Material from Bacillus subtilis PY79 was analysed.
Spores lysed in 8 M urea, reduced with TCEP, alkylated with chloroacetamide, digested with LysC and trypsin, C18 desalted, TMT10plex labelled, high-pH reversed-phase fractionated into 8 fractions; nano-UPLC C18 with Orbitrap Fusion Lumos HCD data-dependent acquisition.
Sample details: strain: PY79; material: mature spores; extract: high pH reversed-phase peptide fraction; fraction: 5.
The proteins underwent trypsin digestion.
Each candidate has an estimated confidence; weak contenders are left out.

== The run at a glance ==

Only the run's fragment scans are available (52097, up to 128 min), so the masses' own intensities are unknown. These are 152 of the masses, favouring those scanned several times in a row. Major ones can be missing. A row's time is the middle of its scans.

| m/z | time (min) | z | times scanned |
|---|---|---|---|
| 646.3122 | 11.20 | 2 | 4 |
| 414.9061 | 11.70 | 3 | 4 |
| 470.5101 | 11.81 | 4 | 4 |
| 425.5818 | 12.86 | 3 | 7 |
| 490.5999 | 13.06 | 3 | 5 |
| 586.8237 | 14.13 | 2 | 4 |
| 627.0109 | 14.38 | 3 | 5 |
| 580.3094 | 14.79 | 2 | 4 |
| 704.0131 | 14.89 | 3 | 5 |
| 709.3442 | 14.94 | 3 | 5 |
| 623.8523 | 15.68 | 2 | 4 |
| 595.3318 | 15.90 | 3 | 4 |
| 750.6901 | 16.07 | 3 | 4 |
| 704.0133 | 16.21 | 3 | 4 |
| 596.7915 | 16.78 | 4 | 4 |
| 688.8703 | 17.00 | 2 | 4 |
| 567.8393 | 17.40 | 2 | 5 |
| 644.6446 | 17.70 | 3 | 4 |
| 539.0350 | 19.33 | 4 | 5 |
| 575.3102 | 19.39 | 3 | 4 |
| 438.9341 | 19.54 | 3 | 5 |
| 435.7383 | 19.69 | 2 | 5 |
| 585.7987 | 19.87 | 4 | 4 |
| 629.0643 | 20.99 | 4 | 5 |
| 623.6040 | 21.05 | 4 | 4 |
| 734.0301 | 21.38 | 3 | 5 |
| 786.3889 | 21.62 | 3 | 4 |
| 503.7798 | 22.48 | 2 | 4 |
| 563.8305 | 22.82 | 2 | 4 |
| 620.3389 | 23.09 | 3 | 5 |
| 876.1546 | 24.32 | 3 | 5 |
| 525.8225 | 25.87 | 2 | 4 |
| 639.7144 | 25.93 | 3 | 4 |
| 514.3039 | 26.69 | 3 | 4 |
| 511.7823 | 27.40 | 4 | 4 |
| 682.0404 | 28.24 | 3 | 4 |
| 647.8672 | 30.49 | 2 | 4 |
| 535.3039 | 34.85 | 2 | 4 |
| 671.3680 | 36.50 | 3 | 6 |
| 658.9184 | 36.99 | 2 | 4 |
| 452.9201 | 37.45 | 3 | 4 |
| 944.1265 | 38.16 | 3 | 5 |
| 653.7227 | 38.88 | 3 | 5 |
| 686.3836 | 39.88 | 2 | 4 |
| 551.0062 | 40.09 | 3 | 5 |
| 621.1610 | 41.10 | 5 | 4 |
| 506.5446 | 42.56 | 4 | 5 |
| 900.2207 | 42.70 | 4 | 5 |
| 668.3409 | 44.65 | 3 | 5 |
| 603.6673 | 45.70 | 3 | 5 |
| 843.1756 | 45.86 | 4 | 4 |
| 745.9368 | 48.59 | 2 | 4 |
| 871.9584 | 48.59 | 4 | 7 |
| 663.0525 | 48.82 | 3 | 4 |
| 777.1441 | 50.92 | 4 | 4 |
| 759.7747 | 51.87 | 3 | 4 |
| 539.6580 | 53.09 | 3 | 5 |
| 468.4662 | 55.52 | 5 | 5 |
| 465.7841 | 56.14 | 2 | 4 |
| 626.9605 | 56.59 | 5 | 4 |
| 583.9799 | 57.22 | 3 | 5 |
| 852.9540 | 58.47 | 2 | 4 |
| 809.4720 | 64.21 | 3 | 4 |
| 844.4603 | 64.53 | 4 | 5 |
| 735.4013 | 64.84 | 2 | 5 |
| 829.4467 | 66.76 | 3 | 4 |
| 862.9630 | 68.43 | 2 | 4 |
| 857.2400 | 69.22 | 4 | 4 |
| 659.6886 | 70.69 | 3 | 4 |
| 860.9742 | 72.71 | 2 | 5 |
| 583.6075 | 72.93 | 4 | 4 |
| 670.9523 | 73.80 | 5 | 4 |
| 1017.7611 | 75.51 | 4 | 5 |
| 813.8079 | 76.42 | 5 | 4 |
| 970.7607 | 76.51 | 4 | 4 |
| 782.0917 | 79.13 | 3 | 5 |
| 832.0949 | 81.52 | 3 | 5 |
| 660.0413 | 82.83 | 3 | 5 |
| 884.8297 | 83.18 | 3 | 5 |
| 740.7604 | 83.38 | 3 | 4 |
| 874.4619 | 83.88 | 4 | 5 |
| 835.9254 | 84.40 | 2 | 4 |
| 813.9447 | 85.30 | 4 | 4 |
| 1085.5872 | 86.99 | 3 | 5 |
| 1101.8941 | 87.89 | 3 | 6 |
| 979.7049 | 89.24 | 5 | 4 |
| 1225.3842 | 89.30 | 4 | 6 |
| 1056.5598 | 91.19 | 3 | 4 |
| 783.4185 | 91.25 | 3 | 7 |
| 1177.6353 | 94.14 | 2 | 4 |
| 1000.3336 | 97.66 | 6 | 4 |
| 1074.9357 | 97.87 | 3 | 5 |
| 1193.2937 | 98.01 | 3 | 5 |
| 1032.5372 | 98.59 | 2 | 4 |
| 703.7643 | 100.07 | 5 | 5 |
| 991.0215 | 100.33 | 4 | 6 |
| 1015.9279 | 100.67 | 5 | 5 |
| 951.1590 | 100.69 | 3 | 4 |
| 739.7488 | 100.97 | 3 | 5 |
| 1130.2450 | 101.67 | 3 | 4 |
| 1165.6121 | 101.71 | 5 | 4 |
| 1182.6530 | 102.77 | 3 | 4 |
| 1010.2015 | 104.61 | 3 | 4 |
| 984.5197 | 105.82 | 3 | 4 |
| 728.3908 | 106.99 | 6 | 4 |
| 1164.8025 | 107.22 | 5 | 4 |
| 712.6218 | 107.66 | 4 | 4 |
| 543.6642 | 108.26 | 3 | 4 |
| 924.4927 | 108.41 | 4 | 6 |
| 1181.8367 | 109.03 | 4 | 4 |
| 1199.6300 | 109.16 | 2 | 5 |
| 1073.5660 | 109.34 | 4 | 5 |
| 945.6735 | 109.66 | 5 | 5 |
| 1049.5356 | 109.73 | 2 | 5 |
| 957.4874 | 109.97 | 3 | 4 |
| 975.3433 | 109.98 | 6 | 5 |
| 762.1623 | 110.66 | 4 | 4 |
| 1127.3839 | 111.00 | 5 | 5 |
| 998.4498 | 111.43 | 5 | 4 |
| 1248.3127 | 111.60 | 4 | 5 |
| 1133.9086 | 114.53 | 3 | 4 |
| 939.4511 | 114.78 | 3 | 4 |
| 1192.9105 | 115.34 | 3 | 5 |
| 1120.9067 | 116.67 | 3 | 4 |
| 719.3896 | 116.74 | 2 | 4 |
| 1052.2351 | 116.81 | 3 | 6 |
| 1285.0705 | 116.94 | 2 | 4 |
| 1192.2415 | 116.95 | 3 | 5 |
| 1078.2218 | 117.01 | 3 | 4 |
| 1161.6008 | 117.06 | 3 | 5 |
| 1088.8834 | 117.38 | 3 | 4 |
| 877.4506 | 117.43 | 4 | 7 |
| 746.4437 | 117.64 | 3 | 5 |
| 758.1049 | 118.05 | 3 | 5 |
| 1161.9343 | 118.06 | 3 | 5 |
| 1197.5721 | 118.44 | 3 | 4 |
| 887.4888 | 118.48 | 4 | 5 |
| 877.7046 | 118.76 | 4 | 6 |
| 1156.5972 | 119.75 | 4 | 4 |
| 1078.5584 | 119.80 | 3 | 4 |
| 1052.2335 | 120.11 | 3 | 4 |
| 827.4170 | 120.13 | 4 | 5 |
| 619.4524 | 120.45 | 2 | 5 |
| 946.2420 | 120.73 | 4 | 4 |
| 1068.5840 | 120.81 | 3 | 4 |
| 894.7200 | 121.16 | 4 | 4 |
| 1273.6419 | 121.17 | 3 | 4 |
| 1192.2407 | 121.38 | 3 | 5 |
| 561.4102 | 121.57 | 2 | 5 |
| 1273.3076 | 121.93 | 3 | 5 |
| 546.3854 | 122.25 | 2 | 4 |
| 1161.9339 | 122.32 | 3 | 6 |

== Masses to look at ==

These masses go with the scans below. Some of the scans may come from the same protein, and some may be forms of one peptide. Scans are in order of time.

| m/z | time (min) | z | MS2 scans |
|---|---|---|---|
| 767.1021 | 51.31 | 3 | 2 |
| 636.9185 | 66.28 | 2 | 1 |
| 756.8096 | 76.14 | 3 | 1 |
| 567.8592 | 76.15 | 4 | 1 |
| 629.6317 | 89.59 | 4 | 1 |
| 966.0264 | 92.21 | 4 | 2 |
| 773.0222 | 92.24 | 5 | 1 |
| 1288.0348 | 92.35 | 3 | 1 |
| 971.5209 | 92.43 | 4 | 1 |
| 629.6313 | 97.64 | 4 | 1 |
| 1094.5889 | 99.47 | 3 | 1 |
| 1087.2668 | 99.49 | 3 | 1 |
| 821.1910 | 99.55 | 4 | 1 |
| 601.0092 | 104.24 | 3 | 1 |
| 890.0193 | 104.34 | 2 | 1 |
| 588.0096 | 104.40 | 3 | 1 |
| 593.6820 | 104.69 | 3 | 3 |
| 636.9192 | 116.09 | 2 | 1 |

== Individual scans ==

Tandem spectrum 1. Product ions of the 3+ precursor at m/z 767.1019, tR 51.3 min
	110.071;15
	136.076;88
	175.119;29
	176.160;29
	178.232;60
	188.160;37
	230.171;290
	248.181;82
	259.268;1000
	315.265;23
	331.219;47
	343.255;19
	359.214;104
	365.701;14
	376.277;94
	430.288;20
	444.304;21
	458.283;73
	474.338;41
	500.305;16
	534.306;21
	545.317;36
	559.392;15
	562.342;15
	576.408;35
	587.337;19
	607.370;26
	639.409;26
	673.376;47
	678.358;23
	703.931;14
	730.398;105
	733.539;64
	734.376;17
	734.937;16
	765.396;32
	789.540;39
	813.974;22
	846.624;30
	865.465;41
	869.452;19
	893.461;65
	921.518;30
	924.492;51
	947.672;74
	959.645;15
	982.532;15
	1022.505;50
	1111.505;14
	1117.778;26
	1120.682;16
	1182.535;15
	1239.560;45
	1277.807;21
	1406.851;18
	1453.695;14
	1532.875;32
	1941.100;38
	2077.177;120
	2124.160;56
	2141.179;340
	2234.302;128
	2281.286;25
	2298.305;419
Sequence: [TMT6plex]-EVSQGYEC[Carbamidomethyl]GITIK[TMT6plex]K[TMT6plex]
Reliability: almost certain
Lower-ranked matches: none found
Protein: Translation initiation factor IF-2 (infB, P17889)
Identified fragments:
| m/z | ion |
|---|---|
| 136.076 | Y immonium |
| 230.171 | intact tag |
| 331.219 | a1+ |
| 359.214 | b1+ |
| 376.277 | y1+ |
| 430.288 | a2+ |
| 458.283 | b2+ |
| 474.338 | y4++ |
| 545.317 | b3+ |
| 559.392 | y6++ |
| 639.409 | y7++ |
| 673.376 | b4+ |
| 703.931 | y8++ |
| 730.398 | b5+ |
| 733.539 | y2+ |
| 813.974 | y10++ |
| 846.624 | y3+ |
| 865.465 | a6+ |
| 893.461 | b6+ |
| 921.518 | y12++ |
| 947.672 | y4+ |
| 1022.505 | b7+ |
| 1117.778 | y6+ |
| 1182.535 | b8+ |
| 1239.560 | b9+ |
| 1277.807 | y7+ |
| 1406.851 | y8+ |
| 1453.695 | b11+ |
| 1941.100 | y13+ |

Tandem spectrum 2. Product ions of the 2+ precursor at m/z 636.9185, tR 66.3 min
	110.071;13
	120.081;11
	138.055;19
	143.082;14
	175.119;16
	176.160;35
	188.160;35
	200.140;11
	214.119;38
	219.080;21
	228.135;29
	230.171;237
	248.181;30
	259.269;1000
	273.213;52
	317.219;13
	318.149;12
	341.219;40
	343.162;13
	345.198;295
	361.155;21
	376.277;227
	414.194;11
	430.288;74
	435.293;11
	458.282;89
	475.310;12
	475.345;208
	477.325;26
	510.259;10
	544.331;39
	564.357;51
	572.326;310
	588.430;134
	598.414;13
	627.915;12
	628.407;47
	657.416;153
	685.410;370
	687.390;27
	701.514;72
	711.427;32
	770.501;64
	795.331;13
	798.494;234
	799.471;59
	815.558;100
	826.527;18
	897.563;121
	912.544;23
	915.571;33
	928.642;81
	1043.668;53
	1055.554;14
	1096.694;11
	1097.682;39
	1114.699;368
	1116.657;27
Sequence: [TMT6plex]-DINLIVK[TMT6plex]
Reliability: almost certain
Lower-ranked matches: none found
Protein: Translation initiation factor IF-2 (infB, P17889)
Identified fragments:
| m/z | ion |
|---|---|
| 200.140 | int(IN-CO) |
| 228.135 | int(IN) |
| 230.171 | intact tag |
| 341.219 | int(INL) |
| 345.198 | b1+ |
| 376.277 | y1+ |
| 430.288 | a2+ |
| 458.282 | b2+ |
| 475.345 | y2+ |
| 544.331 | a3+ |
| 572.326 | b3+ |
| 588.430 | y3+ |
| 627.915 | parent-H2O++ |
| 628.407 | parent-NH3++ |
| 657.416 | a4+ |
| 685.410 | b4+ |
| 701.514 | y4+ |
| 770.501 | a5+ |
| 798.494 | b5+ |
| 815.558 | y5+ |
| 897.563 | b6+ |
| 928.642 | y6+ |

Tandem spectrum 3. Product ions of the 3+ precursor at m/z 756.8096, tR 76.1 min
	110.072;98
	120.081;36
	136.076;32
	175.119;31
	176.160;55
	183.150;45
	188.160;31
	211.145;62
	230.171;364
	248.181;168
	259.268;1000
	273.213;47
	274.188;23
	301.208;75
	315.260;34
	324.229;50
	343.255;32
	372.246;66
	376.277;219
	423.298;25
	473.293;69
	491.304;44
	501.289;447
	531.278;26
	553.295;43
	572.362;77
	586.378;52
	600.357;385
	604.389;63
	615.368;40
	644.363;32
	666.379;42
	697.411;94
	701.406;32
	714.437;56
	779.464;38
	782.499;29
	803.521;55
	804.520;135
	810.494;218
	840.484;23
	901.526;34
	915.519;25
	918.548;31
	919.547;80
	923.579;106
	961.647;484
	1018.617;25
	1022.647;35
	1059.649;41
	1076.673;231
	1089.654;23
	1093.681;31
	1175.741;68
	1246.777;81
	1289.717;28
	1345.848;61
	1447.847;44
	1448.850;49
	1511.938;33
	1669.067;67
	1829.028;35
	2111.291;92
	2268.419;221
Sequence: [TMT6plex]-AAEVPIIVAVN[Deamidated]K[TMT6plex]IDK[TMT6plex]
Reliability: almost certain
Lower-ranked matches: none found
Protein: Translation initiation factor IF-2 (infB, P17889)
Identified fragments:
| m/z | ion |
|---|---|
| 183.150 | int(PI-CO) |
| 211.145 | int(PI) |
| 230.171 | intact tag |
| 273.213 | a1+ |
| 301.208 | b1+ |
| 324.229 | int(PII) |
| 372.246 | b2+ |
| 376.277 | y1+ |
| 423.298 | int(VPII) |
| 473.293 | a3+ |
| 491.304 | y2+ |
| 501.289 | b3+ |
| 572.362 | a4+ |
| 586.378 | y3-H2O+ |
| 600.357 | b4+ |
| 604.389 | y3+ |
| 697.411 | b5+ |
| 701.406 | int(N[Deamidated]K[TMT6plex]ID) |
| 782.499 | a6+ |
| 810.494 | b6+ |
| 923.579 | b7+ |
| 961.647 | y4+ |
| 1022.647 | b8+ |
| 1059.649 | y5-NH3+ |
| 1076.673 | y5+ |
| 1093.681 | b9+ |
| 1175.741 | y6+ |
| 1246.777 | y7+ |
| 1345.848 | y8+ |
| 1669.067 | y11+ |
| 2268.419 | parent+ |

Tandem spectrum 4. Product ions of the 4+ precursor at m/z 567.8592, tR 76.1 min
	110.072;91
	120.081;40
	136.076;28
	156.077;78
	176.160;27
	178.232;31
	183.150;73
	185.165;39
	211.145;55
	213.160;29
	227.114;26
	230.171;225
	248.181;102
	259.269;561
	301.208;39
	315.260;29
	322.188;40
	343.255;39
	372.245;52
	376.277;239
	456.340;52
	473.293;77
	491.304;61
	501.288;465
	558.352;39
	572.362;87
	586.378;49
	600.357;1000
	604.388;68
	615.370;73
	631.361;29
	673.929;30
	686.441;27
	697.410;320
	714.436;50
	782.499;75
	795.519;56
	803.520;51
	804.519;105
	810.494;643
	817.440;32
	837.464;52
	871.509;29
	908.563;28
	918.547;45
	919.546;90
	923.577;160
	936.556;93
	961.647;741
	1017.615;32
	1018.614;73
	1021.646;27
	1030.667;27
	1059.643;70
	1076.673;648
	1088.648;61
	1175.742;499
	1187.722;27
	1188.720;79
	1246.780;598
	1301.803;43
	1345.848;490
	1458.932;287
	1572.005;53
The same neutral mass as scan 3, at another charge and at about the same time. Recurring here: scan 3's y1+, y2+, y3+, y4+, y5+, y6+, y7+ and y8+.
Sequence: [TMT6plex]-AAEVPIIVAVN[Deamidated]K[TMT6plex]IDK[TMT6plex]
Reliability: almost certain
Lower-ranked matches: none found
Protein: Translation initiation factor IF-2 (infB, P17889)
Identified fragments:
| m/z | ion |
|---|---|
| 183.150 | int(PI-CO) |
| 185.165 | int(IV-CO) |
| 211.145 | int(PI) |
| 213.160 | int(IV) |
| 230.171 | intact tag |
| 301.208 | b1+ |
| 372.245 | b2+ |
| 376.277 | y1+ |
| 473.293 | a3+ |
| 491.304 | y2+ |
| 501.288 | b3+ |
| 572.362 | a4+ |
| 586.378 | y3-H2O+ |
| 600.357 | b4+ |
| 604.388 | y3+ |
| 697.410 | b5+ |
| 782.499 | a6+ |
| 810.494 | b6+ |
| 923.577 | b7+ |
| 961.647 | y4+ |
| 1059.643 | y5-NH3+ |
| 1076.673 | y5+ |
| 1175.742 | y6+ |
| 1246.780 | y7+ |
| 1345.848 | y8+ |
| 1458.932 | y9+ |
| 1572.005 | y10+ |

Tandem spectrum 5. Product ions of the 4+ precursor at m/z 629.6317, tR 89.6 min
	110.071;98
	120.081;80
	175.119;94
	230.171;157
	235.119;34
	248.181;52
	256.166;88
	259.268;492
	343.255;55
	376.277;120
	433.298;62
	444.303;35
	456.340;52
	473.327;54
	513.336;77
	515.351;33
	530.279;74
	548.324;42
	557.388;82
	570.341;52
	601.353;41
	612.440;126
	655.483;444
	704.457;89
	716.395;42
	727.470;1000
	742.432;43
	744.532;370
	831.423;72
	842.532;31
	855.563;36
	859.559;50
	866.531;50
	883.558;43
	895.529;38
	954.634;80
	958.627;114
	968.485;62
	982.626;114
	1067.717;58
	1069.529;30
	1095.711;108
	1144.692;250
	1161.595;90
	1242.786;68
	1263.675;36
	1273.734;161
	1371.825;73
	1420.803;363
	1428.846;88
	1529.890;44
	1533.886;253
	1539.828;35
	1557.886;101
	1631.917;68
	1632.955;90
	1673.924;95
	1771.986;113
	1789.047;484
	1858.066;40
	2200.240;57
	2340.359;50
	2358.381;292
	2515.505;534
Sequence: [TMT6plex]-LIRDGVVIFEGEVDVLK[TMT6plex]R
Reliability: almost certain
Lower-ranked matches: none found
Protein: Translation initiation factor IF-2 (infB, P17889)
Identified fragments:
| m/z | ion |
|---|---|
| 120.081 | F immonium |
| 175.119 | y1+ |
| 230.171 | intact tag |
| 256.166 | int(GVV) |
| 343.255 | b1+ |
| 456.340 | b2+ |
| 515.351 | y2-NH3+ |
| 612.440 | b3+ |
| 727.470 | b4+ |
| 744.532 | y4+ |
| 842.532 | y5-NH3+ |
| 855.563 | a6+ |
| 859.559 | y5+ |
| 883.558 | b6+ |
| 954.634 | a7+ |
| 958.627 | y6+ |
| 982.626 | b7+ |
| 1067.717 | a8+ |
| 1095.711 | b8+ |
| 1144.692 | y8+ |
| 1242.786 | b9+ |
| 1273.734 | y9+ |
| 1371.825 | b10+ |
| 1420.803 | y10+ |
| 1428.846 | b11+ |
| 1529.890 | a12+ |
| 1533.886 | y11+ |
| 1557.886 | b12+ |
| 1632.955 | y12+ |
| 1771.986 | b14+ |
| 1789.047 | y14+ |
| 2515.505 | parent+ |

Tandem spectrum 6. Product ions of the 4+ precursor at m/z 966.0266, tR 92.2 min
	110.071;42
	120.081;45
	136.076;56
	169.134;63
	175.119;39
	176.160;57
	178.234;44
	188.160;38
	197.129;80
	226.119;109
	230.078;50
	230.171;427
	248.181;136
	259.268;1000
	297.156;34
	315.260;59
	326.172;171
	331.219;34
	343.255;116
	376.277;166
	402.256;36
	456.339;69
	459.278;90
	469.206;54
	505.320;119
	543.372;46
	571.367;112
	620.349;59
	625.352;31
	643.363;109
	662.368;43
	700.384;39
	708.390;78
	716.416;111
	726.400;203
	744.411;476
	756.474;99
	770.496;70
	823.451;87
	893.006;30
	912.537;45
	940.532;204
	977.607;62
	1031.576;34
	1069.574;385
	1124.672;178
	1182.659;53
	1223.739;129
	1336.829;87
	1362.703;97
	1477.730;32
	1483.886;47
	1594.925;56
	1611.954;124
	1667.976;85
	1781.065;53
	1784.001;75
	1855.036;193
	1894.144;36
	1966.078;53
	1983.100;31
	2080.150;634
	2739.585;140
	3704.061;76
Sequence: [TMT6plex]-TAGPSTPVEITGLNDVPQAGDQFLVFK[TMT6plex]DEK[TMT6plex]
Reliability: almost certain
Lower-ranked matches: none found
Protein: Translation initiation factor IF-2 (infB, P17889)
Identified fragments:
| m/z | ion |
|---|---|
| 120.081 | F immonium |
| 169.134 | int(PV-CO) |
| 197.129 | int(PV) |
| 226.119 | int(PQ) |
| 230.078 | int(ND) |
| 230.171 | intact tag |
| 297.156 | int(PQA) |
| 326.172 | int(PVE) |
| 331.219 | b1+ |
| 376.277 | y1+ |
| 402.256 | b2+ |
| 459.278 | b3+ |
| 469.206 | int(PQAGD) |
| 505.320 | y2+ |
| 620.349 | y3+ |
| 625.352 | b5-H2O+ |
| 643.363 | b5+ |
| 716.416 | a6+ |
| 726.400 | b6-H2O+ |
| 744.411 | b6+ |
| 823.451 | b7-H2O+ |
| 912.537 | a8+ |
| 940.532 | b8+ |
| 977.607 | y4+ |
| 1031.576 | y14-H2O++ |
| 1069.574 | b9+ |
| 1124.672 | y5+ |
| 1182.659 | b10+ |
| 1223.739 | y6+ |
| 1336.829 | y7+ |
| 1483.886 | y8+ |
| 1594.925 | y9-NH3+ |
| 1611.954 | y9+ |
| 1784.001 | y11+ |
| 1855.036 | y12+ |
| 1966.078 | y13-NH3+ |
| 1983.100 | y13+ |
| 2080.150 | y14+ |

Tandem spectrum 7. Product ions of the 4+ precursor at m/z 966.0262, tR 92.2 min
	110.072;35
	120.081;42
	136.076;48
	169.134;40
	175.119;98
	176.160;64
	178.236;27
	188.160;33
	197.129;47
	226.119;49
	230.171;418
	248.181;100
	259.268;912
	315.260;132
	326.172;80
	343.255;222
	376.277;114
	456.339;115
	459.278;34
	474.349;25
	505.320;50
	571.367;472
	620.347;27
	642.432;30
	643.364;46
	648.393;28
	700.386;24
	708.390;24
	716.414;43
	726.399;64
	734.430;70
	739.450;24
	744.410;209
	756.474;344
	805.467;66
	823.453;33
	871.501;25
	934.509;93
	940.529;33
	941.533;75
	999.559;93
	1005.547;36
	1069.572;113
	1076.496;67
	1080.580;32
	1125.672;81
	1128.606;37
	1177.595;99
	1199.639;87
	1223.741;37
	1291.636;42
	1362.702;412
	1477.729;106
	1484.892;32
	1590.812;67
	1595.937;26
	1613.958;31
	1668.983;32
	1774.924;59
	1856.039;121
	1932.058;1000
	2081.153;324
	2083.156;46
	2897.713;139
Same precursor as scan 6 and at about the same time. Shared peaks include that scan's b5+, b6+, b8+, b9+, y1+, y2+, y3+ and y6+.
Sequence: [TMT6plex]-TAGPSTPVEITGLNDVPQAGDQFLVFK[TMT6plex]DEK[TMT6plex]
Reliability: highly likely
Lower-ranked matches: none found
Protein: Translation initiation factor IF-2 (infB, P17889)
Identified fragments:
| m/z | ion |
|---|---|
| 120.081 | F immonium |
| 230.171 | intact tag |
| 376.277 | y1+ |
| 459.278 | b3+ |
| 505.320 | y2+ |
| 620.347 | y3+ |
| 643.364 | b5+ |
| 716.414 | a6+ |
| 726.399 | b6-H2O+ |
| 744.410 | b6+ |
| 823.453 | b7-H2O+ |
| 940.529 | b8+ |
| 1069.572 | b9+ |
| 1223.741 | y6+ |

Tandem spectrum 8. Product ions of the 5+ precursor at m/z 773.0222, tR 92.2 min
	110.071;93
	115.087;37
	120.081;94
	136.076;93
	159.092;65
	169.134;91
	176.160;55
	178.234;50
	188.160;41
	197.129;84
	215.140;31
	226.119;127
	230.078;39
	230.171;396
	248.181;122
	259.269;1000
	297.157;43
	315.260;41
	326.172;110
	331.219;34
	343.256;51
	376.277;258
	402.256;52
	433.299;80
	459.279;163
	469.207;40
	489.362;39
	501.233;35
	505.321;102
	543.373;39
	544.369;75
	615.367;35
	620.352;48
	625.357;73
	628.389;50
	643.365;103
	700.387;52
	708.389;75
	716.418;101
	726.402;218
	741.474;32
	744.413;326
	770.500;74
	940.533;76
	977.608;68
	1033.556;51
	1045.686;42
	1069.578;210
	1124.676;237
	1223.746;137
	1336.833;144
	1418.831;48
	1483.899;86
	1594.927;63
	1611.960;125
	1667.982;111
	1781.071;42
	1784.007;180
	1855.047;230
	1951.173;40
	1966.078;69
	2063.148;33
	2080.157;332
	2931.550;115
The same neutral mass as scan 7, in a different charge state and at about the same time. Shared peaks include that scan's b5+, b6+, b8+, b9+, y1+, y2+, y3+ and y6+.
Sequence: [TMT6plex]-TAGPSTPVEITGLNDVPQAGDQFLVFK[TMT6plex]DEK[TMT6plex]
Reliability: almost certain
Lower-ranked matches: none found
Protein: Translation initiation factor IF-2 (infB, P17889)
Identified fragments:
| m/z | ion |
|---|---|
| 120.081 | F immonium |
| 169.134 | int(PV-CO) |
| 197.129 | int(PV) |
| 215.140 | int(IT) |
| 226.119 | int(PQ) |
| 230.078 | int(ND) |
| 230.171 | intact tag |
| 297.157 | int(PQA) |
| 326.172 | int(PVE) |
| 331.219 | b1+ |
| 376.277 | y1+ |
| 402.256 | b2+ |
| 459.279 | b3+ |
| 469.207 | int(PQAGD) |
| 505.321 | y2+ |
| 615.367 | a5+ |
| 620.352 | y3+ |
| 625.357 | b5-H2O+ |
| 643.365 | b5+ |
| 716.418 | a6+ |
| 726.402 | b6-H2O+ |
| 744.413 | b6+ |
| 940.533 | b8+ |
| 977.608 | y4+ |
| 1069.578 | b9+ |
| 1124.676 | y5+ |
| 1223.746 | y6+ |
| 1336.833 | y7+ |
| 1483.899 | y8+ |
| 1594.927 | y9-NH3+ |
| 1611.960 | y9+ |
| 1784.007 | y11+ |
| 1855.047 | y12+ |
| 1966.078 | y13-NH3+ |
| 2063.148 | y14-NH3+ |
| 2080.157 | y14+ |

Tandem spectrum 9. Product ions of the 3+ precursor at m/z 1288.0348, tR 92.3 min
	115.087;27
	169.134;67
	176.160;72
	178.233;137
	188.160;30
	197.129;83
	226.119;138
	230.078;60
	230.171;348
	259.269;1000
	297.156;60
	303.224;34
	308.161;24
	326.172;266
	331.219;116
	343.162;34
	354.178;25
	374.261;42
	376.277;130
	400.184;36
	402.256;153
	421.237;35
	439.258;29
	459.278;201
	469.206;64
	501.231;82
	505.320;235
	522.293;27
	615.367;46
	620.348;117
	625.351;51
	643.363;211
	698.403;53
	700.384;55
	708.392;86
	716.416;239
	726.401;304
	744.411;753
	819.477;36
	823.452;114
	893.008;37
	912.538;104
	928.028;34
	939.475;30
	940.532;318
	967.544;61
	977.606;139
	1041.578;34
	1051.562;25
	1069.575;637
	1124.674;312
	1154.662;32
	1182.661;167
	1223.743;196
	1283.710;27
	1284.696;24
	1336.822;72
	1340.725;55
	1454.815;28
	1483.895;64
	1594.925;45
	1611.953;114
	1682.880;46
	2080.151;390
Sequence: [TMT6plex]-TAGPSTPVEITGLNDVPQAGDQFLVFK[TMT6plex]DEK[TMT6plex] at M+1
Reliability: almost certain
Lower-ranked matches: none found
Protein: Translation initiation factor IF-2 (infB, P17889)
Identified fragments:
| m/z | ion |
|---|---|
| 169.134 | int(PV-CO) |
| 197.129 | int(PV) |
| 226.119 | int(PQ) |
| 230.078 | int(ND) |
| 230.171 | intact tag |
| 297.156 | int(PQA) |
| 303.224 | a1+ |
| 308.161 | int(PVE-H2O) |
| 326.172 | int(PVE) |
| 331.219 | b1+ |
| 343.162 | int(LND) |
| 354.178 | int(PQAG) |
| 374.261 | a2+ |
| 376.277 | y1+ |
| 400.184 | int(GLND) |
| 402.256 | b2+ |
| 439.258 | int(PVEI) |
| 459.278 | b3+ |
| 469.206 | int(PQAGD) |
| 505.320 | y2+ |
| 615.367 | a5+ |
| 620.348 | y3+ |
| 625.351 | b5-H2O+ |
| 643.363 | b5+ |
| 716.416 | a6+ |
| 726.401 | b6-H2O+ |
| 744.411 | b6+ |
| 823.452 | b7-H2O+ |
| 912.538 | a8+ |
| 928.028 | y12++ |
| 940.532 | b8+ |
| 977.606 | y4+ |
| 1041.578 | a9+ |
| 1051.562 | b9-H2O+ |
| 1069.575 | b9+ |
| 1124.674 | y5+ |
| 1154.662 | a10+ |
| 1182.661 | b10+ |
| 1223.743 | y6+ |
| 1283.710 | b11+ |
| 1336.822 | y7+ |
| 1340.725 | b12+ |
| 1483.895 | y8+ |
| 1594.925 | y9-NH3+ |
| 1611.953 | y9+ |
| 1682.880 | b15+ |
| 2080.151 | y14+ |

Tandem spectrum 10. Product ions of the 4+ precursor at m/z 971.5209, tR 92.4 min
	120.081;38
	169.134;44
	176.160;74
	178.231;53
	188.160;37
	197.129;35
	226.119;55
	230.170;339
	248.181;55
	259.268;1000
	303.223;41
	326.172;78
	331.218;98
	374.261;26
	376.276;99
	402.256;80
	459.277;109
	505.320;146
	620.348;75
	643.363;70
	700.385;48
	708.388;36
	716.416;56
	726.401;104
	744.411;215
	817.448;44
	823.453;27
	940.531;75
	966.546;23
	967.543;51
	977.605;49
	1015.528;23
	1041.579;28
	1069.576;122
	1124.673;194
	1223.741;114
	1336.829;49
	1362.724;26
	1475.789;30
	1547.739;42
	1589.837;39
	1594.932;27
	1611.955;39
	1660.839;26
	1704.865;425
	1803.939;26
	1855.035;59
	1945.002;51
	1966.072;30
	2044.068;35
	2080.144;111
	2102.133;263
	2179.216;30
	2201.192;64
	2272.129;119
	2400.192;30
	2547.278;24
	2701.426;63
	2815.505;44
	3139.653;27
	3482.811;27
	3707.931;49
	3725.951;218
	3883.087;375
Sequence: no confident match

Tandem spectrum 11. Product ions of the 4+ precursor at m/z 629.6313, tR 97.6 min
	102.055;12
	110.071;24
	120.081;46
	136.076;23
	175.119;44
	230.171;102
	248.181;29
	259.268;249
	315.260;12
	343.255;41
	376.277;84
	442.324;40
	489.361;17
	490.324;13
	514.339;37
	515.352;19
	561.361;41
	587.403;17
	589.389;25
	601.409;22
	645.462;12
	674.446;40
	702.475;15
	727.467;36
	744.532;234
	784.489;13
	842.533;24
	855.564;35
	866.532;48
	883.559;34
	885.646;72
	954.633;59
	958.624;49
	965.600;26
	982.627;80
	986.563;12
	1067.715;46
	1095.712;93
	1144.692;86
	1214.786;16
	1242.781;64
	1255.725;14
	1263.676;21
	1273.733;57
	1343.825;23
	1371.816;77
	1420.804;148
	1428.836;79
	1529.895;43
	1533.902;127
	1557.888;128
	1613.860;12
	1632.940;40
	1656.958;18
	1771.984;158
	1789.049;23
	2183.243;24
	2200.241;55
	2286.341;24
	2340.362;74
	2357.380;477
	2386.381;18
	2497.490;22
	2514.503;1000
The same precursor as scan 5, but 8 min later. Recurring here: scan 5's b14+, y1+, y4+, y6+, y8+, y9+, y10+ and y14+.
Sequence: [TMT6plex]-LIRDGVVIFEGEVDVLK[TMT6plex]R
Reliability: almost certain
Lower-ranked matches: none found
Protein: Translation initiation factor IF-2 (infB, P17889)
Identified fragments:
| m/z | ion |
|---|---|
| 102.055 | E immonium |
| 120.081 | F immonium |
| 175.119 | y1+ |
| 230.171 | intact tag |
| 315.260 | a1+ |
| 343.255 | b1+ |
| 515.352 | y2-NH3+ |
| 645.462 | y3+ |
| 727.467 | b4+ |
| 744.532 | y4+ |
| 784.489 | b5+ |
| 842.533 | y5-NH3+ |
| 855.564 | a6+ |
| 866.532 | b6-NH3+ |
| 883.559 | b6+ |
| 954.633 | a7+ |
| 958.624 | y6+ |
| 965.600 | b7-NH3+ |
| 982.627 | b7+ |
| 1067.715 | a8+ |
| 1095.712 | b8+ |
| 1144.692 | y8+ |
| 1214.786 | a9+ |
| 1242.781 | b9+ |
| 1255.725 | y9-H2O+ |
| 1273.733 | y9+ |
| 1343.825 | a10+ |
| 1371.816 | b10+ |
| 1420.804 | y10+ |
| 1428.836 | b11+ |
| 1529.895 | a12+ |
| 1557.888 | b12+ |
| 1656.958 | b13+ |
| 1771.984 | b14+ |
| 1789.049 | y14+ |

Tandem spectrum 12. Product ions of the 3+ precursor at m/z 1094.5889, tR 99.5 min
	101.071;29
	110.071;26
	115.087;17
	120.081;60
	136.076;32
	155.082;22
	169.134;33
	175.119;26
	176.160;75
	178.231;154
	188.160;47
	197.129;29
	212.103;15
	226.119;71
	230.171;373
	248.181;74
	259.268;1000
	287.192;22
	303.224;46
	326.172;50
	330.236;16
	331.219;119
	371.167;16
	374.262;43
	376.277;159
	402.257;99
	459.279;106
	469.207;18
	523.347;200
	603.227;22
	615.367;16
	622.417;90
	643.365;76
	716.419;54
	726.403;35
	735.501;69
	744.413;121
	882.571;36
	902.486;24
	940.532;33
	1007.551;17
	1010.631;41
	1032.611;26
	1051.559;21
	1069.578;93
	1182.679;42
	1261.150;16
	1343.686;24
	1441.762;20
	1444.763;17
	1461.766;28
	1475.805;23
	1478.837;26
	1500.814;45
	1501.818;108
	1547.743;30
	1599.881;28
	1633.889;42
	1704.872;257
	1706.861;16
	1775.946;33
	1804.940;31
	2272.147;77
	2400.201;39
Compared with scan 8, this peptide measures about 579.33 Da lighter. Recurring here: that scan's b1+, b2+, b3+, b5+, b6+, b8+, b9+ and y1+.
Sequence: [TMT6plex]-TAGPSTPVEITGLNDVPQAGDQFLVFK[TMT6plex] + a sodium ion in place of a proton (+21.982 Da) (site open)
Reliability: highly likely
Lower-ranked matches: none found
Protein: Translation initiation factor IF-2 (infB, P17889)
Identified fragments:
| m/z | ion |
|---|---|
| 101.071 | Q immonium |
| 120.081 | F immonium |
| 155.082 | int(GP) |
| 169.134 | int(PV-CO) |
| 197.129 | int(PV) |
| 226.119 | int(PQ) |
| 230.171 | intact tag |
| 303.224 | a1+ |
| 326.172 | int(PVE) |
| 331.219 | b1+ |
| 374.262 | a2+ |
| 376.277 | y1+ |
| 402.257 | b2+ |
| 459.279 | b3+ |
| 469.207 | int(PQAGD) |
| 523.347 | y2+ |
| 615.367 | a5+ |
| 622.417 | y3+ |
| 643.365 | b5+ |
| 716.419 | a6+ |
| 726.403 | b6-H2O+ |
| 735.501 | y4+ |
| 744.413 | b6+ |
| 882.571 | y5+ |
| 940.532 | b8+ |
| 1010.631 | y6+ |
| 1051.559 | b9-H2O+ |
| 1069.578 | b9+ |
| 1478.837 | y11+ |
| 1704.872 | b15+ |
| 2272.147 | b21+ |
| 2400.201 | b22+ |

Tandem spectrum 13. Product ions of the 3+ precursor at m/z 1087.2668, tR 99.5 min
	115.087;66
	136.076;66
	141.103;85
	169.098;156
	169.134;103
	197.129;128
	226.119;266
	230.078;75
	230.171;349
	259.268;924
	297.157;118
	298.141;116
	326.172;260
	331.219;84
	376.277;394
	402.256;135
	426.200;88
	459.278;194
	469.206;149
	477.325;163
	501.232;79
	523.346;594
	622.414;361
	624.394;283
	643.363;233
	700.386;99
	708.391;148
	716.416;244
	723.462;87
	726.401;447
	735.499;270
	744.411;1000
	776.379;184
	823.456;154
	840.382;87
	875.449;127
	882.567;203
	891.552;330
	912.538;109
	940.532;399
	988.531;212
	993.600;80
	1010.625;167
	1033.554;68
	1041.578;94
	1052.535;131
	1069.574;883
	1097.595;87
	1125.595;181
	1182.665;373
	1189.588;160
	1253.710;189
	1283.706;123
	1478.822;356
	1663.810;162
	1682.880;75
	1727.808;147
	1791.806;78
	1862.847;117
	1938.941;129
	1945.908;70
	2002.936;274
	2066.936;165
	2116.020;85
Compared with scan 12, this peptide measures about 21.97 Da lighter. Recurring here: scan 12's b9+, y1+, y2+, y3+, y4+, y5+, y6+ and y11+. Shifted by that mass: that scan's b15+ to 1682.880.
Sequence: [TMT6plex]-TAGPSTPVEITGLNDVPQAGDQFLVFK[TMT6plex]
Reliability: highly likely
Lower-ranked matches: none found
Protein: Translation initiation factor IF-2 (infB, P17889)
Identified fragments:
| m/z | ion |
|---|---|
| 169.134 | int(PV-CO) |
| 197.129 | int(PV) |
| 226.119 | int(PQ) |
| 230.078 | int(ND) |
| 230.171 | intact tag |
| 297.157 | int(PQA) |
| 326.172 | int(PVE) |
| 331.219 | b1+ |
| 376.277 | y1+ |
| 402.256 | b2+ |
| 426.200 | int(NDVP) |
| 459.278 | b3+ |
| 469.206 | int(PQAGD) |
| 523.346 | y2+ |
| 622.414 | y3+ |
| 643.363 | b5+ |
| 716.416 | a6+ |
| 726.401 | b6-H2O+ |
| 735.499 | y4+ |
| 744.411 | b6+ |
| 823.456 | b7-H2O+ |
| 882.567 | y5+ |
| 912.538 | a8+ |
| 940.532 | b8+ |
| 993.600 | y6-NH3+ |
| 1010.625 | y6+ |
| 1041.578 | a9+ |
| 1069.574 | b9+ |
| 1182.665 | b10+ |
| 1253.710 | y9+ |
| 1283.706 | b11+ |
| 1478.822 | y11+ |
| 1682.880 | b15+ |

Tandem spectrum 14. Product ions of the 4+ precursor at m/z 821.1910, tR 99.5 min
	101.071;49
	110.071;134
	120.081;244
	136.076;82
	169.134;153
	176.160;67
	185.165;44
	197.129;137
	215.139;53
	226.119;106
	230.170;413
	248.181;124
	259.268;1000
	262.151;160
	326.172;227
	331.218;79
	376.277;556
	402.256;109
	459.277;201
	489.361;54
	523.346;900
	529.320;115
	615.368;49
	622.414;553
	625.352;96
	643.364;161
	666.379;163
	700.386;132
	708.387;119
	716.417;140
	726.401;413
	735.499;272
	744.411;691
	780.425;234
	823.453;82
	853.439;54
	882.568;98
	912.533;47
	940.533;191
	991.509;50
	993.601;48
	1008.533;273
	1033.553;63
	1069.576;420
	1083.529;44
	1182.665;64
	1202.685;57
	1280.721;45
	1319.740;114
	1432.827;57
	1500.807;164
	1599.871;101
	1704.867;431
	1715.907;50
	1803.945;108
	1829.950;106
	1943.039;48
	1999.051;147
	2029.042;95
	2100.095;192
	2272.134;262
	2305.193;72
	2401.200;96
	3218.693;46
Same neutral mass as scan 12, at another charge and at about the same time. The peaks in common include that scan's b9+, b15+, b21+, y1+, y2+, y3+, y4+ and y5+.
Sequence: [TMT6plex]-TAGPSTPVEITGLNDVPQAGDQFLVFK[TMT6plex] and a sodium ion in place of a proton (+21.982 Da), position not fixed by the fragments
Reliability: highly likely
Lower-ranked matches: none found
Protein: Translation initiation factor IF-2 (infB, P17889)
Identified fragments:
| m/z | ion |
|---|---|
| 101.071 | Q immonium |
| 120.081 | F immonium |
| 169.134 | int(PV-CO) |
| 197.129 | int(PV) |
| 215.139 | int(IT) |
| 226.119 | int(PQ) |
| 230.170 | intact tag |
| 326.172 | int(PVE) |
| 331.218 | b1+ |
| 376.277 | y1+ |
| 402.256 | b2+ |
| 459.277 | b3+ |
| 523.346 | y2+ |
| 615.368 | a5+ |
| 622.414 | y3+ |
| 625.352 | b5-H2O+ |
| 643.364 | b5+ |
| 716.417 | a6+ |
| 726.401 | b6-H2O+ |
| 735.499 | y4+ |
| 744.411 | b6+ |
| 823.453 | b7-H2O+ |
| 882.568 | y5+ |
| 912.533 | a8+ |
| 940.533 | b8+ |
| 991.509 | y16-NH3++ |
| 993.601 | y6-NH3+ |
| 1069.576 | b9+ |
| 1182.665 | b10+ |
| 1704.867 | b15+ |
| 1803.945 | b16+ |
| 1999.051 | y16+ |
| 2029.042 | b18+ |
| 2100.095 | b19+ |
| 2272.134 | b21+ |

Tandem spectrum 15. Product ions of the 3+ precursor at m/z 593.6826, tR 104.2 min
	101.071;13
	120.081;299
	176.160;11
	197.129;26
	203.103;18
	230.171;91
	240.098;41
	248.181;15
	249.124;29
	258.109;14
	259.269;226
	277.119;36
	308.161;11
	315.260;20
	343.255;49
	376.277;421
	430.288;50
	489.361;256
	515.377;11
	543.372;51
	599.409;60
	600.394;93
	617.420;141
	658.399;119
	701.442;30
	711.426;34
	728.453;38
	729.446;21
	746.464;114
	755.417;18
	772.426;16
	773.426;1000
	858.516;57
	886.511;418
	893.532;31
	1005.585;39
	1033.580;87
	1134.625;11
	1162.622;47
Sequence: [TMT6plex]-LSLDDLFEQIK[TMT6plex]
Reliability: almost certain
Lower-ranked matches: none found
Protein: Translation initiation factor IF-2 (infB, P17889)
Identified fragments:
| m/z | ion |
|---|---|
| 101.071 | Q immonium |
| 120.081 | F immonium |
| 230.171 | intact tag |
| 240.098 | int(EQ-H2O) |
| 249.124 | int(FE-CO) |
| 258.109 | int(EQ) |
| 277.119 | int(FE) |
| 315.260 | a1+ |
| 343.255 | b1+ |
| 376.277 | y1+ |
| 430.288 | b2+ |
| 489.361 | y2+ |
| 515.377 | a3+ |
| 543.372 | b3+ |
| 599.409 | y3-H2O+ |
| 600.394 | y3-NH3+ |
| 617.420 | y3+ |
| 658.399 | b4+ |
| 728.453 | y4-H2O+ |
| 746.464 | y4+ |
| 755.417 | b5-H2O+ |
| 773.426 | b5+ |
| 858.516 | a6+ |
| 886.511 | b6+ |
| 893.532 | y5+ |
| 1005.585 | a7+ |
| 1033.580 | b7+ |
| 1134.625 | a8+ |
| 1162.622 | b8+ |

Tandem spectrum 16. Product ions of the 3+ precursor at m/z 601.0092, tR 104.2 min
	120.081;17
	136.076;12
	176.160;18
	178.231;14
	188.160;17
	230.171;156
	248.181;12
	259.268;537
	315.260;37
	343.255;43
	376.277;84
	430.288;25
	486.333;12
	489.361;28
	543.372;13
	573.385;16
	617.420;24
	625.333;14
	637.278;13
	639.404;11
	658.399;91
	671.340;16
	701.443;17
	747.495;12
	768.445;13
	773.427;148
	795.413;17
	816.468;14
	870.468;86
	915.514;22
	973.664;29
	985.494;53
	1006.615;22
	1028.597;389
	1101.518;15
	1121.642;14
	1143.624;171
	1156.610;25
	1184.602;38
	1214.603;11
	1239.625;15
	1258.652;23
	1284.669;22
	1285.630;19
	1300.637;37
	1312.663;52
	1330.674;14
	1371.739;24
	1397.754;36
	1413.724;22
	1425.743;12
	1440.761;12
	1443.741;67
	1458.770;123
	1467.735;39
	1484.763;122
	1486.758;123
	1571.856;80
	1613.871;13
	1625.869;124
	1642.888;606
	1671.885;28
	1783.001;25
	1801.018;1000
Compared with scan 15, this peptide measures about 21.98 Da heavier. Recurring here: that scan's b1+, b2+, b3+, b4+, b5+, y1+, y2+ and y3+. Shifted by that mass: scan 15's b8+ to 1184.602, y4+ to 768.445, y5+ to 915.514.
Sequence: [TMT6plex]-LSLDDLFEQIK[TMT6plex] and a sodium ion in place of a proton (+21.982 Da), position not fixed by the fragments
Reliability: highly likely
Lower-ranked matches: none found
Protein: Translation initiation factor IF-2 (infB, P17889)
Identified fragments:
| m/z | ion |
|---|---|
| 120.081 | F immonium |
| 230.171 | intact tag |
| 315.260 | a1+ |
| 343.255 | b1+ |
| 376.277 | y1+ |
| 430.288 | b2+ |
| 489.361 | y2+ |
| 543.372 | b3+ |
| 617.420 | y3+ |
| 658.399 | b4+ |
| 768.445 | y4+ |
| 773.427 | b5+ |
| 915.514 | y5+ |
| 1028.597 | y6+ |
| 1143.624 | y7+ |
| 1156.610 | a8+ |
| 1184.602 | b8+ |
| 1258.652 | y8+ |
| 1284.669 | a9+ |
| 1312.663 | b9+ |
| 1371.739 | y9+ |
| 1397.754 | a10+ |
| 1425.743 | b10+ |
| 1440.761 | y10-H2O+ |
| 1458.770 | y10+ |
| 1801.018 | parent+ |

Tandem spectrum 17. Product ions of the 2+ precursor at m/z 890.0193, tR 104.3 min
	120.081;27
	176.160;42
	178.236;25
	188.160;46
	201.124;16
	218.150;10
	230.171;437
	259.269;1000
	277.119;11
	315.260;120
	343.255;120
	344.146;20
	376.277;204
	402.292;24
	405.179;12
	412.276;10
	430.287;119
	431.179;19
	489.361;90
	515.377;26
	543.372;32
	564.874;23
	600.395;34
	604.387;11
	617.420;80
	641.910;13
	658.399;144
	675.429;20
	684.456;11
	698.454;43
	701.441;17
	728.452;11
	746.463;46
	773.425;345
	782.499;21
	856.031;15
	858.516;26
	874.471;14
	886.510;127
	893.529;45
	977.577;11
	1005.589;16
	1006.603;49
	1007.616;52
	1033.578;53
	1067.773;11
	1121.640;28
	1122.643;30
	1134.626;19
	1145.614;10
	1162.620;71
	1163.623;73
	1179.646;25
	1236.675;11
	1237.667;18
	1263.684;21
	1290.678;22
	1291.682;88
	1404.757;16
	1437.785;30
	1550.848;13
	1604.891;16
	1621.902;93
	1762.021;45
Same neutral mass as scan 15, in a different charge state and at about the same time. Recurring here: that scan's b6+, b7+, b8+, y1+, y2+, y3+, y4+ and y5+.
Sequence: [TMT6plex]-LSLDDLFEQIK[TMT6plex]
Reliability: almost certain
Lower-ranked matches: none found
Protein: Translation initiation factor IF-2 (infB, P17889)
Identified fragments:
| m/z | ion |
|---|---|
| 120.081 | F immonium |
| 201.124 | int(SL) |
| 230.171 | intact tag |
| 277.119 | int(FE) |
| 315.260 | a1+ |
| 343.255 | b1+ |
| 344.146 | int(LDD) |
| 376.277 | y1+ |
| 402.292 | a2+ |
| 405.179 | int(FEQ) |
| 412.276 | b2-H2O+ |
| 430.287 | b2+ |
| 431.179 | int(SLDD) |
| 489.361 | y2+ |
| 515.377 | a3+ |
| 543.372 | b3+ |
| 600.395 | y3-NH3+ |
| 617.420 | y3+ |
| 658.399 | b4+ |
| 728.452 | y4-H2O+ |
| 746.463 | y4+ |
| 773.425 | b5+ |
| 858.516 | a6+ |
| 886.510 | b6+ |
| 893.529 | y5+ |
| 1005.589 | a7+ |
| 1033.578 | b7+ |
| 1121.640 | y7+ |
| 1122.643 | y7+ iso1 |
| 1134.626 | a8+ |
| 1162.620 | b8+ |
| 1163.623 | b8+ iso1 |
| 1236.675 | y8+ |
| 1290.678 | b9+ |

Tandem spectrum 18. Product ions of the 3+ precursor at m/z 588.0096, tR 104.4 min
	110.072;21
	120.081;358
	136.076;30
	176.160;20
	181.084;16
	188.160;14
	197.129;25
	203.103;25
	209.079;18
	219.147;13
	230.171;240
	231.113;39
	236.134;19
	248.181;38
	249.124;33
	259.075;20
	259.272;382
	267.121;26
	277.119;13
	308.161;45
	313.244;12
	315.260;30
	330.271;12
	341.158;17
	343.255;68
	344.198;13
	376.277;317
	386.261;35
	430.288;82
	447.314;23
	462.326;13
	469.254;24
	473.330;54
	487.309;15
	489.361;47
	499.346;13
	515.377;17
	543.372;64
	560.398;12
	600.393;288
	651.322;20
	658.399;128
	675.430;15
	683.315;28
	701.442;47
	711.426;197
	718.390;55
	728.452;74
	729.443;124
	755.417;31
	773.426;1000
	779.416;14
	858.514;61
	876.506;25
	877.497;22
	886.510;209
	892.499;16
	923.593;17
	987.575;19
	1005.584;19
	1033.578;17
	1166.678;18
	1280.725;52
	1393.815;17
Against scan 17, the neutral mass is about 17.02 Da lighter. The peaks in common include that scan's b2+, b3+, b4+, b5+, b6+, b7+, y1+ and y2+. Shifted by that mass: that scan's y3+ to 600.393, y4+ to 729.443, y5+ to 876.506.
Sequence: [TMT6plex]-LSLDDLFEQ[Ammonia-loss]IK[TMT6plex]
Reliability: more likely than not
Lower-ranked matches: none found
Protein: Translation initiation factor IF-2 (infB, P17889), if the peptide is right
Identified fragments:
| m/z | ion |
|---|---|
| 120.081 | F immonium |
| 230.171 | intact tag |
| 249.124 | int(FE-CO) |
| 277.119 | int(FE) |
| 315.260 | a1+ |
| 343.255 | b1+ |
| 376.277 | y1+ |
| 430.288 | b2+ |
| 489.361 | y2+ |
| 515.377 | a3+ |
| 543.372 | b3+ |
| 600.393 | y3+ |
| 658.399 | b4+ |
| 711.426 | y4-H2O+ |
| 729.443 | y4+ |
| 755.417 | b5-H2O+ |
| 773.426 | b5+ |
| 858.514 | a6+ |
| 876.506 | y5+ |
| 886.510 | b6+ |
| 1005.584 | a7+ |
| 1033.578 | b7+ |

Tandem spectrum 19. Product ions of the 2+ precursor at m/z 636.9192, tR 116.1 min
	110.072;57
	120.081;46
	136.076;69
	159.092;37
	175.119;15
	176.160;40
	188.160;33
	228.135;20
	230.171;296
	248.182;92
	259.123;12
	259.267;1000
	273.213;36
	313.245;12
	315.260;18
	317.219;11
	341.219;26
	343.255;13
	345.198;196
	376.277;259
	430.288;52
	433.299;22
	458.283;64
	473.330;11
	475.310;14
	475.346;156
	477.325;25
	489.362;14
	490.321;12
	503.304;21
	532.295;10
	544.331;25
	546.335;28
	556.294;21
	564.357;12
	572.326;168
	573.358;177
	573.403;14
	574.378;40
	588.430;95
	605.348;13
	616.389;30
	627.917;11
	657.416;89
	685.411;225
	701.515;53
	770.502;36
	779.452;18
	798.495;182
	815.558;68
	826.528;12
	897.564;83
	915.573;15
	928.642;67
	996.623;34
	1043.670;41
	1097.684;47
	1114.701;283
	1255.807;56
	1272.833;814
The same precursor as scan 2, but 50 min later. Recurring here: scan 2's b5+, b6+, y1+, y2+, y3+, y4+, y5+ and y6+.
Sequence: [TMT6plex]-DINLIVK[TMT6plex]
Reliability: almost certain
Lower-ranked matches: none found
Protein: Translation initiation factor IF-2 (infB, P17889)
Identified fragments:
| m/z | ion |
|---|---|
| 230.171 | intact tag |
| 341.219 | int(INL) |
| 345.198 | b1+ |
| 376.277 | y1+ |
| 430.288 | a2+ |
| 458.283 | b2+ |
| 475.346 | y2+ |
| 544.331 | a3+ |
| 572.326 | b3+ |
| 588.430 | y3+ |
| 627.917 | parent-H2O++ |
| 657.416 | a4+ |
| 685.411 | b4+ |
| 701.515 | y4+ |
| 770.502 | a5+ |
| 798.495 | b5+ |
| 815.558 | y5+ |
| 897.564 | b6+ |
| 928.642 | y6+ |
| 1272.833 | parent+ |

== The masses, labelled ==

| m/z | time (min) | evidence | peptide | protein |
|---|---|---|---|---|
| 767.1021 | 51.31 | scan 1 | [TMT6plex]-EVSQGYEC[Carbamidomethyl]GITIK[TMT6plex]K[TMT6plex] | infB |
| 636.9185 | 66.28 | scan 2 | [TMT6plex]-DINLIVK[TMT6plex] | infB |
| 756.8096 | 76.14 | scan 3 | [TMT6plex]-AAEVPIIVAVN[Deamidated]K[TMT6plex]IDK[TMT6plex] | infB |
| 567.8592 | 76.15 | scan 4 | [TMT6plex]-AAEVPIIVAVN[Deamidated]K[TMT6plex]IDK[TMT6plex] | infB |
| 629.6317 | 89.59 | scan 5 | [TMT6plex]-LIRDGVVIFEGEVDVLK[TMT6plex]R | infB |
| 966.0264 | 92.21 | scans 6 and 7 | [TMT6plex]-TAGPSTPVEITGLNDVPQAGDQFLVFK[TMT6plex]DEK[TMT6plex] | infB |
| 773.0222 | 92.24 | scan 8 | [TMT6plex]-TAGPSTPVEITGLNDVPQAGDQFLVFK[TMT6plex]DEK[TMT6plex] | infB |
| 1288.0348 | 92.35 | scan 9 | [TMT6plex]-TAGPSTPVEITGLNDVPQAGDQFLVFK[TMT6plex]DEK[TMT6plex] at M+1 | infB |
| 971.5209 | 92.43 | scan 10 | unknown | - |
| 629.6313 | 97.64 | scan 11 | [TMT6plex]-LIRDGVVIFEGEVDVLK[TMT6plex]R | infB |
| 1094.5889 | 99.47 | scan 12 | [TMT6plex]-TAGPSTPVEITGLNDVPQAGDQFLVFK[TMT6plex] with a sodium ion in place of a proton (+21.982 Da); the site is not settled | infB |
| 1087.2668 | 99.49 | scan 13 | [TMT6plex]-TAGPSTPVEITGLNDVPQAGDQFLVFK[TMT6plex] | infB |
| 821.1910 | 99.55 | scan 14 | [TMT6plex]-TAGPSTPVEITGLNDVPQAGDQFLVFK[TMT6plex] with a sodium ion in place of a proton (+21.982 Da) (unlocalised) | infB |
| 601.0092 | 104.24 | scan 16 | [TMT6plex]-LSLDDLFEQIK[TMT6plex] + a sodium ion in place of a proton (+21.982 Da) (site open) | infB |
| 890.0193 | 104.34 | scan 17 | [TMT6plex]-LSLDDLFEQIK[TMT6plex] | infB |
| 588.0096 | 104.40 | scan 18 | [TMT6plex]-LSLDDLFEQ[Ammonia-loss]IK[TMT6plex] (uncertain) | infB, if the peptide is right |
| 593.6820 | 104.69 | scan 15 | [TMT6plex]-LSLDDLFEQIK[TMT6plex] | infB |
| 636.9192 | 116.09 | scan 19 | [TMT6plex]-DINLIVK[TMT6plex] | infB |

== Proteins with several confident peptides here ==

- Scans 1, 2, 3, 4, 5, 6, 7, 8, 9, 11, 12, 13, 14, 15, 16, 17 and 19: 7 peptides of Translation initiation factor IF-2 (infB, P17889). These scans cover residues 316-330, 447-476, 500-510, 516-522, 658-675 and 682-695 of its 716 residues. Scan 18 may belong here too.